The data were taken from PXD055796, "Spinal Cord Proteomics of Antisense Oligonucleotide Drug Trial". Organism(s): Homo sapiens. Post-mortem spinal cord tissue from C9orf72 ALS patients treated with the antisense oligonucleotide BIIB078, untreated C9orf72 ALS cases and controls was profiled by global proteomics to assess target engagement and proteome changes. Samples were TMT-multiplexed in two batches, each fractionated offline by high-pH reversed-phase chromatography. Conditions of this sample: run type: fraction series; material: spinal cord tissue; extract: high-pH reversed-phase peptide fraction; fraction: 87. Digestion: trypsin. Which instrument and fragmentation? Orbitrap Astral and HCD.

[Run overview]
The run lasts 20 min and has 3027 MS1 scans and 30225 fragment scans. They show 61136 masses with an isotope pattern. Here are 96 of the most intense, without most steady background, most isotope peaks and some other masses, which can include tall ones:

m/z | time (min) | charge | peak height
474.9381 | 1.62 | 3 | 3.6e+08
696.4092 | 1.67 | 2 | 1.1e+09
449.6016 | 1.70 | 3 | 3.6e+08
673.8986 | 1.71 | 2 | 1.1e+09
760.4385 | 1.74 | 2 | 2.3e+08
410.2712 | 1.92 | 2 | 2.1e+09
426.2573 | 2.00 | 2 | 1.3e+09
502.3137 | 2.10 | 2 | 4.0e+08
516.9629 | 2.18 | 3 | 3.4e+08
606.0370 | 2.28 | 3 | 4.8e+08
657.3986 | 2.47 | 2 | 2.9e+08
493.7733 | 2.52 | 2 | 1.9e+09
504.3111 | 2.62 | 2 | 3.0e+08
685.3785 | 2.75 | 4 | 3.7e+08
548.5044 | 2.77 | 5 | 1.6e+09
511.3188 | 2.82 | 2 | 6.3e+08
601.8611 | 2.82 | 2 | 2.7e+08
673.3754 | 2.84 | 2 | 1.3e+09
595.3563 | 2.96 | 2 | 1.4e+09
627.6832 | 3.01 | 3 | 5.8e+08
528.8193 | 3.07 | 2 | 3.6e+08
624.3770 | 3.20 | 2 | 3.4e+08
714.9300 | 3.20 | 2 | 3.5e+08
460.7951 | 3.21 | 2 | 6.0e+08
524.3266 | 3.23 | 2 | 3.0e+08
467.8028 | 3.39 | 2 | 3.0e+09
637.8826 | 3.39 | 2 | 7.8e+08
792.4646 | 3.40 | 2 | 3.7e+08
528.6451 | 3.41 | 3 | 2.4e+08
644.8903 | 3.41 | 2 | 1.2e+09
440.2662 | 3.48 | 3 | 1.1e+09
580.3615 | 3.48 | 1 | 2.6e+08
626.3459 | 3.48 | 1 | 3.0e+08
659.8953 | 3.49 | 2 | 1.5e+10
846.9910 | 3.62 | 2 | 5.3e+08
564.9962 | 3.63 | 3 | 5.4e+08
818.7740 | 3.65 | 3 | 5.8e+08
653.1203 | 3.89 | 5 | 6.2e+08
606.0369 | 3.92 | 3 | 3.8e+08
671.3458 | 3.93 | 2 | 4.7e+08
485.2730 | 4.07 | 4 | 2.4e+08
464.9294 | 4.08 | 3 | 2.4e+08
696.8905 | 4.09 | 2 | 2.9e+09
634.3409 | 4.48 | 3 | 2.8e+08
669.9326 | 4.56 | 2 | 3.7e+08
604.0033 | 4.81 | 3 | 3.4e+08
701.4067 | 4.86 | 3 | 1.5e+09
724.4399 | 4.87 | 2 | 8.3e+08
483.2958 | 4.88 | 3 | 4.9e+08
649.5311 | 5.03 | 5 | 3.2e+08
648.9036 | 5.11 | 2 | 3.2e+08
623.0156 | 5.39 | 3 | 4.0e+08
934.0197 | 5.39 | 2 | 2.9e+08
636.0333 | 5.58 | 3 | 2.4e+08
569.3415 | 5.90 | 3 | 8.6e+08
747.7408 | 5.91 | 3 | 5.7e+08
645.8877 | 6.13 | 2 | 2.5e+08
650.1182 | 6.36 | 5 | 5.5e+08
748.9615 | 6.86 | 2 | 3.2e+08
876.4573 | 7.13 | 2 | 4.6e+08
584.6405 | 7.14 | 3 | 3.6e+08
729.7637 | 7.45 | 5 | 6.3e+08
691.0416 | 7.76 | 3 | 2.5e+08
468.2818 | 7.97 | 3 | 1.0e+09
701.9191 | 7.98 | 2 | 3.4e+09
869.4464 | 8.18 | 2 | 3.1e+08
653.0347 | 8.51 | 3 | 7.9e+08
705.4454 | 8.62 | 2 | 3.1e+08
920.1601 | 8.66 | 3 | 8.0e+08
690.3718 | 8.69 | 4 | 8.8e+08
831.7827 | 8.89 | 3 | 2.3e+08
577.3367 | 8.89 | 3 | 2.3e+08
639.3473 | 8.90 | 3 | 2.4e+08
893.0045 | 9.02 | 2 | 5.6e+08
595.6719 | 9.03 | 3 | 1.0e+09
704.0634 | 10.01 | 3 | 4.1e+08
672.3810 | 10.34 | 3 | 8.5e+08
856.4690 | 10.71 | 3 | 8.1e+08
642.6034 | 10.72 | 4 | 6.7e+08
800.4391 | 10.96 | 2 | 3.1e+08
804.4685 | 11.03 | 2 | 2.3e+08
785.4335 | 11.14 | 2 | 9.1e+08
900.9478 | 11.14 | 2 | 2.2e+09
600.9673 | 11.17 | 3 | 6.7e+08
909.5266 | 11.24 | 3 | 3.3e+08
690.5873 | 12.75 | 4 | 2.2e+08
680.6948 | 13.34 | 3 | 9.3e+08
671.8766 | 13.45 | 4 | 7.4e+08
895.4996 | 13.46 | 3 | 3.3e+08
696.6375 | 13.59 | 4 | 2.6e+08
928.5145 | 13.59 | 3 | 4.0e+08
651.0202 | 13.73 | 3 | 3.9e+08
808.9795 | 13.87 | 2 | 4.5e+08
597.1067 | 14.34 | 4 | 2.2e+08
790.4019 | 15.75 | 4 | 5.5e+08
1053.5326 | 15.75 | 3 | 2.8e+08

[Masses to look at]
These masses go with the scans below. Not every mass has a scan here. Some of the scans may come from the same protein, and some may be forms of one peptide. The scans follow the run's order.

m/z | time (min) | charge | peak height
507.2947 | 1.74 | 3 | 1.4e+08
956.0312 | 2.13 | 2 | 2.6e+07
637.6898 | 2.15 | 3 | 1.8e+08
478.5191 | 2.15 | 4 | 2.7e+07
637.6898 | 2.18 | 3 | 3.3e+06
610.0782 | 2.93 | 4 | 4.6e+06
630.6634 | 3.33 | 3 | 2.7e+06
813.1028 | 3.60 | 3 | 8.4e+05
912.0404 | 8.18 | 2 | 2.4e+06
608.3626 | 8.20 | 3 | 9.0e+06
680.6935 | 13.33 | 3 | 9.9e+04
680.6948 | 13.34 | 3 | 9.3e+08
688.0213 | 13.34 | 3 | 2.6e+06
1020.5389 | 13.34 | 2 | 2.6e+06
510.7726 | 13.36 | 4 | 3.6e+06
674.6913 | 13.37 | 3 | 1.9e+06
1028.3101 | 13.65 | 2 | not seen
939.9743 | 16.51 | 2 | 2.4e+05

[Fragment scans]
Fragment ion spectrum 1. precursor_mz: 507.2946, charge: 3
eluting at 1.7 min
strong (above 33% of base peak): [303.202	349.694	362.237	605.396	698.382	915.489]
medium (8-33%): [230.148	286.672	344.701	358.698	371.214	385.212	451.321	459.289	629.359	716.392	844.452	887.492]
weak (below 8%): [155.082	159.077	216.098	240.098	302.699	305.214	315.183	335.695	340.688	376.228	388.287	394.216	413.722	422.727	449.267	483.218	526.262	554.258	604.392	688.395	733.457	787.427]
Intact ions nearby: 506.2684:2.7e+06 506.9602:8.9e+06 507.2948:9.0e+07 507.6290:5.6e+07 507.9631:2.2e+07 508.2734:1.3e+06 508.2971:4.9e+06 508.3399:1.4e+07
Call: (tmtpro)-GPP(ox)GSAGAPGK(tmtpro) (confidence 75%) / something else (confidence 25%)
From: Collagen alpha-1(I) chain (COL1A1, P02452), if the peptide is right
Annotation: 605.396 y3 | 303.202 y3++ | 362.237 b1 | 915.489 b8 | 698.382 b5-H2O | 716.392 b5 | 844.452 b7 | 629.359 b4 | 451.321 y1 | 887.492 a8 | 459.289 b2 | 787.427 b6 | 155.082 int PG | 305.214 intact tag | 688.395 a5 | 216.098 int GSA | 483.218 int PP(ox)GSAG | 733.457 y5 | 159.077 int SA

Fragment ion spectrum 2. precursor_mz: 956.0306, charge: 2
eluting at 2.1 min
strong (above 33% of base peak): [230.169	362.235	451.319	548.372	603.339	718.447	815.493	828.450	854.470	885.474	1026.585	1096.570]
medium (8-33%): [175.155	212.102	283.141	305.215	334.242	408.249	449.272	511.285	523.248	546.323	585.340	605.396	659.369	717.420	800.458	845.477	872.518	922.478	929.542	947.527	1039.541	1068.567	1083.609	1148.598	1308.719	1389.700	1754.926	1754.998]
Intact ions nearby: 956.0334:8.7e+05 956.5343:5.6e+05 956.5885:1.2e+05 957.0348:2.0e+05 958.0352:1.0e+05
Call: (tmtpro)-GPSGPQGPGGPP(ox)GPK(tmtpro) (confidence 90%)
From: Collagen alpha-1(I) chain (COL1A1, P02452)
Annotation: 815.493 y5 | 718.447 y4 | 548.372 y2 | 1026.585 y8 | 603.339 b4 | 1096.570 b10 | 362.235 b1 | 885.474 b7 | 828.450 b6 | 451.319 y1 | 605.396 y3 | 546.323 b3 | 872.518 y6 | 1039.541 b9 | 1308.719 y11 | 305.215 intact tag | 929.542 y7 | 800.458 a6 | 334.242 a1 | 1083.609 y9 | 585.340 b4-H2O | 947.527 p-NH3++ | 283.141 int GPQ | 1068.567 a10 | 212.102 int GPG

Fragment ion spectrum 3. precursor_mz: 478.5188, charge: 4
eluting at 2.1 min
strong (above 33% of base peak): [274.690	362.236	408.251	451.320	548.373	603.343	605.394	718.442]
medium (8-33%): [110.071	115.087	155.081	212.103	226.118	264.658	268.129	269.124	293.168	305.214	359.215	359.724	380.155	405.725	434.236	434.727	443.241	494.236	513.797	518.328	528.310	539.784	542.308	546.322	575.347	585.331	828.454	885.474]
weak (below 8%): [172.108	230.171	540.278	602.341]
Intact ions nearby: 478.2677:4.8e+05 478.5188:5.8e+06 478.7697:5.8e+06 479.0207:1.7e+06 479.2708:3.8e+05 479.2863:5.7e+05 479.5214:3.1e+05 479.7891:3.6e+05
The same neutral mass as scan 2, at another charge and at about the same time. Shared peaks include scan 2's b3, b4, b6, b7, y1, y2, y3 and y4.
Call: (tmtpro)-GPSGPQGPGGPP(ox)GPK(tmtpro) (confidence 90%)
From: Collagen alpha-1(I) chain (COL1A1, P02452)
Annotation: 603.343 b4 | 718.442 y4 | 274.690 y2++ | 548.373 y2 | 408.251 y5++ | 451.320 y1 | 362.236 b1 | 605.394 y3 | 546.322 b3 | 155.081 int GP | 226.118 int PQ | 212.103 int GPG | 585.331 b4-H2O | 828.454 b6 | 359.724 y4++ | 885.474 b7 | 513.797 y8++ | 269.124 int GPGG | 268.129 int GPP(ox) | 494.236 int PQGPGG | 528.310 b3-H2O | 542.308 y9++ | 575.347 a4 | 305.214 intact tag | 518.328 a3

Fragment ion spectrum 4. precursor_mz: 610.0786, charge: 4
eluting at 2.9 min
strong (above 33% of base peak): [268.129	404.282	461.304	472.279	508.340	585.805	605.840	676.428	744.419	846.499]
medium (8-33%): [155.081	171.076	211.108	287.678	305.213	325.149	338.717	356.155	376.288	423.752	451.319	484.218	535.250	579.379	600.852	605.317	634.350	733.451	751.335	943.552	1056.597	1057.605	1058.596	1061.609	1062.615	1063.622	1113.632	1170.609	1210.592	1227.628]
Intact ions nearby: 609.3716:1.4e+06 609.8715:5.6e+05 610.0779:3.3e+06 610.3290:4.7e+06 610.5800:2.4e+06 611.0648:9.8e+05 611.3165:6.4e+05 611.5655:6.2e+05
Call: (tmtpro)-VGP(ox)P(ox)GPSGNAGPP(ox)GPP(ox)GPAGK(tmtpro) (confidence 70%) / something else (confidence 30%)
From: Collagen alpha-1(I) chain (COL1A1, P02452), if the peptide is right
Annotation: 461.304 b2 | 744.419 b5 | 605.840 y10++ | 508.340 y2 | 404.282 b1 | 472.279 y7++ | 268.129 int P(ox)GP | 846.499 y6 | 676.428 y4 | 579.379 y3 | 338.717 y4++ | 155.081 int GP | 451.319 y1 | 1227.628 b11 | 535.250 int PP(ox)GPP(ox)G | 733.451 y5 | 634.350 y11++ | 171.076 int GP(ox) | 423.752 y6++ | 943.552 y7 | 305.213 intact tag | 376.288 a1 | 356.155 int PSGN | 1210.592 b11-NH3 | 211.108 int PP(ox) | 325.149 int GPP(ox)G | 1170.609 b10

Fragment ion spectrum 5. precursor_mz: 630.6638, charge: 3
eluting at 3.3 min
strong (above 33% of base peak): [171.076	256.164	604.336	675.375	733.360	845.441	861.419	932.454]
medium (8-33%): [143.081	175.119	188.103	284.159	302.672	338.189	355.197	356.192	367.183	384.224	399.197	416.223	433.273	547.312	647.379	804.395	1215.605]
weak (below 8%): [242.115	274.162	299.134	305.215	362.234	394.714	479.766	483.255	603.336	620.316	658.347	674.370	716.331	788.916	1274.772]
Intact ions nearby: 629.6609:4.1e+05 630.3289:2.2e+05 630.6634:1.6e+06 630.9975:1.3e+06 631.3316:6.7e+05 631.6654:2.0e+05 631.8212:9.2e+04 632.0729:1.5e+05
Call: (tmtpro)-GANGAP(ox)GIAGAP(ox)GFP(ox)GAR (confidence 75%) / something else (confidence 25%)
From: Collagen alpha-1(I) chain (COL1A1, P02452), if the peptide is right
Annotation: 733.360 y7 | 675.375 b5 | 171.076 int P(ox)G | 861.419 y9 | 604.336 b4 | 932.454 y10 | 845.441 b7 | 647.379 a5 | 284.159 int P(ox)GI | 399.197 y4-NH3 | 416.223 y4 | 367.183 y7++ | 804.395 y8 | 433.273 b2 | 1215.605 y13 | 175.119 y1 | 143.081 int P(ox)G-CO | 355.197 int AP(ox)GI | 547.312 b3 | 299.134 int GAP(ox)G | 483.255 int P(ox)GIAGA | 242.115 int GAP(ox) | 716.331 y7-NH3 | 620.316 y6 | 362.234 b1 | 658.347 b5-NH3 | 305.215 intact tag

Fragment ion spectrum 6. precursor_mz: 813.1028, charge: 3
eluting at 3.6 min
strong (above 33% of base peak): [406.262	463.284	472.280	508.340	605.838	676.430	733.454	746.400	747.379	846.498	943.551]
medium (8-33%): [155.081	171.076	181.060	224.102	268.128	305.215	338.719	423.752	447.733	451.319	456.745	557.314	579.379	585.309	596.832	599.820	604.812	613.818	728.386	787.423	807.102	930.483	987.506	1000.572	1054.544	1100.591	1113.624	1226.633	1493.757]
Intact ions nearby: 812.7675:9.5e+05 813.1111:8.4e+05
Call: (tmtpro)-VGP(ox)P(ox)GPSGNAGPP(ox)GPP(ox)GPAGK(tmtpro) (confidence 30%) / (tmtpro)-VGPP(ox)GP(ox)SGNAGPP(ox)GPP(ox)GPAGK(tmtpro) (confidence 30%) / something else (confidence 40%)
From: Collagen alpha-1(I) chain (COL1A1, P02452), if the peptide is right
Annotation for the first candidate: 943.551 y7 | 472.280 y7++ | 846.498 y6 | 676.430 y4 | 508.340 y2 | 605.838 y10++ | 733.454 y5 | 1113.624 y9 | 1000.572 y8 | 451.319 y1 | 305.215 intact tag | 423.752 y6++ | 155.081 int GP | 268.128 int P(ox)GP | 171.076 int GP(ox) | 557.314 y9++ | 807.102 p-H2O+++ | 579.379 y3 | 338.719 y4++

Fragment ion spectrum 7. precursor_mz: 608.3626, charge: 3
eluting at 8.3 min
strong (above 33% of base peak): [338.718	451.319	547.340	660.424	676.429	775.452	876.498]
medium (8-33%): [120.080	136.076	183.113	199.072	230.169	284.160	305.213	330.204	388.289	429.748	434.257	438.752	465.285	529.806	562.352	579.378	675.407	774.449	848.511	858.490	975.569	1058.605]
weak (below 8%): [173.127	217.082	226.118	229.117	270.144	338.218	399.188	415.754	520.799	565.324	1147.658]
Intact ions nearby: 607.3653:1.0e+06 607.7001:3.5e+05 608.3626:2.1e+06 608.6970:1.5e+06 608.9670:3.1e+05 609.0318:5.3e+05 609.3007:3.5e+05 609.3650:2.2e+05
Call: (tmtpro)-ELLDTVTAPQK(tmtpro) (confidence 99%)
From: Pigment epithelium-derived factor (SERPINF1, P36955)
Annotation: 676.429 y3 | 775.452 b4 | 451.319 y1 | 660.424 b3 | 876.498 b5 | 547.340 b2 | 338.718 y3++ | 858.490 b5-H2O | 579.378 y2 | 434.257 b1 | 330.204 y3-NH3++ | 465.285 y6-H2O++ | 848.511 y5 | 562.352 y2-NH3 | 305.213 intact tag | 199.072 int DT-H2O | 975.569 b6 | 1058.605 b7-H2O | 226.118 int PQ | 1147.658 b8 | 217.082 int DT | 229.117 int LD | 415.754 y5-H2O++ | 270.144 int TAP

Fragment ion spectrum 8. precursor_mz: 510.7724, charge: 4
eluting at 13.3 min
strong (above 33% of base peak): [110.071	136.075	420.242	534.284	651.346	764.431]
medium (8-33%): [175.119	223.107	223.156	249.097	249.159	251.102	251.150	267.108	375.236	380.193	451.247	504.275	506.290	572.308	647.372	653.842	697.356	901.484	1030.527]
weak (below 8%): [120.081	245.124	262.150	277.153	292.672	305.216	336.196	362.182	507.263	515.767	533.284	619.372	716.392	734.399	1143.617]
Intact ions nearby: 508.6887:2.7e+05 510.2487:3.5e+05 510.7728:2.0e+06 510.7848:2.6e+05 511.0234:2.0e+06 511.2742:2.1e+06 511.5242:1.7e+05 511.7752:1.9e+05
Call: (tmtpro)-DNLSYIEHIFEISR (confidence 99%)
From: Astrocytic phosphoprotein PEA-15 (PEA15, Q15121)
Annotation: 534.284 b2 | 651.346 y5 | 764.431 y6 | 136.075 Y immonium | 110.071 H immonium | 420.242 b1 | 697.356 y11++ | 223.107 int SY-CO | 901.484 y7 | 451.247 y7++ | 1030.527 y8 | 653.842 y10++ | 647.372 b3 | 572.308 y9++ | 506.290 a2 | 249.159 int YI-CO | 504.275 y4 | 380.193 int IEH | 249.097 int EH-H2O | 267.108 int EH | 175.119 y1 | 375.236 y3 | 251.102 int SY | 223.156 int HI-CO | 251.150 int HI | 515.767 y8++ | 716.392 b4-H2O | 120.081 F immonium | 245.124 y2-NH3 | 262.150 y2 | 619.372 a3 | 305.216 intact tag | 277.153 int YI | 362.182 int IEH-H2O | 507.263 y8-NH3++ | 734.399 b4 | 1143.617 y9

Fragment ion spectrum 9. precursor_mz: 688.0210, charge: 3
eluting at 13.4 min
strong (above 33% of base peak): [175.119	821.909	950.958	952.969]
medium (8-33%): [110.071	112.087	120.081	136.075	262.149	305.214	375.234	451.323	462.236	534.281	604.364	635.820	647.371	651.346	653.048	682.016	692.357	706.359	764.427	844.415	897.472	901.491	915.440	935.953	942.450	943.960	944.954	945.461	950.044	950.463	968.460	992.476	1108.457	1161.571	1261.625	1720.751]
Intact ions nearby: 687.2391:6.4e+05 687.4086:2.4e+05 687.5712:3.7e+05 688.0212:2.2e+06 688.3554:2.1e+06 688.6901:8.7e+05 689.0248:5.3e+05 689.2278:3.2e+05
Against scan 8, this peptide measures about 21.98 Da heavier. Recurring here: that scan's b2, b3, y1, y2, y3, y5, y6 and y7.
Call: (tmtpro)-DNLSYIEHIFEISR with a sodium ion in place of a proton (+21.982 Da); the site is not settled (confidence 90%)
From: Astrocytic phosphoprotein PEA-15 (PEA15, Q15121)
Annotation: 821.909 y13++ | 175.119 y1 | 901.491 y7 | 375.234 y3 | 120.081 F immonium | 651.346 y5 | 136.075 Y immonium | 110.071 H immonium | 706.359 b9++ | 682.016 p-H2O+++ | 935.953 b13-NH3++ | 897.472 b5 | 262.149 y2 | 764.427 y6 | 844.415 b11++ | 534.281 b2 | 305.214 intact tag | 112.087 R-NH3 immonium | 1161.571 b7 | 647.371 b3

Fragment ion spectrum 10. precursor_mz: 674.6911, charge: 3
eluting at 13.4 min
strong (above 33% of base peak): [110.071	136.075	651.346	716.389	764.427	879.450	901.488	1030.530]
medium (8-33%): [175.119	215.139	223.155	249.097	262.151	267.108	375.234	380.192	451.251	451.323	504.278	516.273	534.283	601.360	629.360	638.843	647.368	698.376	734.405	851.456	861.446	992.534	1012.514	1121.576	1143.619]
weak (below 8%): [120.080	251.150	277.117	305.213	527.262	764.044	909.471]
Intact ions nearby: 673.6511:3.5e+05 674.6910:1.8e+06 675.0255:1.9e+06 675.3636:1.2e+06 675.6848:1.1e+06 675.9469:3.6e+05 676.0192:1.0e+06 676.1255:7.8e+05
Against scan 8, this peptide measures about 18.01 Da lighter. Shared peaks include scan 8's y3, y4, y5, y6, y7, y7++, y8 and y9. Moved by the same mass: scan 8's b2 to 516.273, b3 to 629.360, b4 to 716.389.
Call: (tmtpro)-D(-h2o)NLSYIEHIFEISR (confidence 55%) / (tmtpro)-DNLS(-h2o)YIEHIFEISR (confidence 30%) / something else (confidence 15%)
From: Astrocytic phosphoprotein PEA-15 (PEA15, Q15121)
Annotation for the first candidate: 136.075 Y immonium | 110.071 H immonium | 716.389 b4 | 651.346 y5 | 764.427 y6 | 901.488 y7 | 879.450 b5 | 1030.530 y8 | 698.376 b4-H2O | 1121.576 b7 | 516.273 b2 | 175.119 y1 | 629.360 b3 | 851.456 a5 | 861.446 b5-H2O | 249.097 int EH-H2O | 380.192 int IEH | 375.234 y3 | 267.108 int EH | 992.534 b6 | 504.278 y4 | 1143.619 y9 | 601.360 a3 | 1012.514 y8-H2O | 262.151 y2 | 451.251 y7++ | 223.155 int HI-CO | 277.117 int FE | 305.213 intact tag | 120.080 F immonium | 251.150 int HI | 527.262 int EHIF

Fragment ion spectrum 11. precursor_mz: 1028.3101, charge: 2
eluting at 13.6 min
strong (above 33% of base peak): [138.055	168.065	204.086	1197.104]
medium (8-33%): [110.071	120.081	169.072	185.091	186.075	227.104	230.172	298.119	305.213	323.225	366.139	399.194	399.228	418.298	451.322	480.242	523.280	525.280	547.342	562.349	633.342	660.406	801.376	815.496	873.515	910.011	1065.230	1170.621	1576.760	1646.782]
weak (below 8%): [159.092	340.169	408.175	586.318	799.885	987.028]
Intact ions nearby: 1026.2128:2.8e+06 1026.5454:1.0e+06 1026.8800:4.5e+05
Call: unassigned

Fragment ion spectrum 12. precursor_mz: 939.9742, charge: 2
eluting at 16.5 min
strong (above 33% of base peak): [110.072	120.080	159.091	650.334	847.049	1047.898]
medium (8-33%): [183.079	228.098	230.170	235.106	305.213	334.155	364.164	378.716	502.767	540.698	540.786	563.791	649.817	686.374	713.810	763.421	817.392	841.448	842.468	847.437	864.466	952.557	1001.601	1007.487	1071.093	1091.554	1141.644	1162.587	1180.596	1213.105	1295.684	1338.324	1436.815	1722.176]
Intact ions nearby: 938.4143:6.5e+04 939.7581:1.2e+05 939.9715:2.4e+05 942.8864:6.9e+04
Call: (tmtpro)-SEEITTGSAWFSFL (confidence 70%) / something else (confidence 30%)
From: Astrocytic phosphoprotein PEA-15 (PEA15, Q15121), if the peptide is right
Annotation: 159.091 W immonium | 120.080 F immonium | 650.334 b3 | 864.466 b5 | 305.213 intact tag | 1180.596 b9 | 1091.554 b8-H2O | 1162.587 b9-H2O | 763.421 b4

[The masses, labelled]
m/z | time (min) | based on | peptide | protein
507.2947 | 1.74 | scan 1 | (tmtpro)-GPP(ox)GSAGAPGK(tmtpro) (uncertain) | COL1A1, if the peptide is right
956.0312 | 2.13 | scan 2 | (tmtpro)-GPSGPQGPGGPP(ox)GPK(tmtpro) | COL1A1
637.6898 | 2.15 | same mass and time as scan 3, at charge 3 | (tmtpro)-GPSGPQGPGGPP(ox)GPK(tmtpro) | COL1A1
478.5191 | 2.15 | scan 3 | (tmtpro)-GPSGPQGPGGPP(ox)GPK(tmtpro) | COL1A1
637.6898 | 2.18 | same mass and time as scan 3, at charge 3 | (tmtpro)-GPSGPQGPGGPP(ox)GPK(tmtpro) | COL1A1
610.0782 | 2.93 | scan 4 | (tmtpro)-VGP(ox)P(ox)GPSGNAGPP(ox)GPP(ox)GPAGK(tmtpro) (uncertain) | COL1A1, if the peptide is right
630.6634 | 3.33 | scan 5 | (tmtpro)-GANGAP(ox)GIAGAP(ox)GFP(ox)GAR (uncertain) | COL1A1, if the peptide is right
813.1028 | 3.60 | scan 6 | (tmtpro)-VGP(ox)P(ox)GPSGNAGPP(ox)GPP(ox)GPAGK(tmtpro) (only a guess) | COL1A1, if the peptide is right
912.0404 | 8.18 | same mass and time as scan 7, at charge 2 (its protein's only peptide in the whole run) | (tmtpro)-ELLDTVTAPQK(tmtpro) | SERPINF1 (rests on one peptide)
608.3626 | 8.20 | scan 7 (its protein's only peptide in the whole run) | (tmtpro)-ELLDTVTAPQK(tmtpro) | SERPINF1 (rests on one peptide)
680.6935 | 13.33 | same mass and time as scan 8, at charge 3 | (tmtpro)-DNLSYIEHIFEISR | PEA15
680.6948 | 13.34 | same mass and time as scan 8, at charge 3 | (tmtpro)-DNLSYIEHIFEISR | PEA15
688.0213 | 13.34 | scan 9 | (tmtpro)-DNLSYIEHIFEISR plus a sodium ion in place of a proton (+21.982 Da), site not determined | PEA15
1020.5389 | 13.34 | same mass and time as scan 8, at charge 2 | (tmtpro)-DNLSYIEHIFEISR | PEA15
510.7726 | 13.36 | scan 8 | (tmtpro)-DNLSYIEHIFEISR | PEA15
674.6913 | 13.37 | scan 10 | (tmtpro)-D(-h2o)NLSYIEHIFEISR (site uncertain) | PEA15
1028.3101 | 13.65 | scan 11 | no label | -
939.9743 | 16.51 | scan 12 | (tmtpro)-SEEITTGSAWFSFL (uncertain) | PEA15, if the peptide is right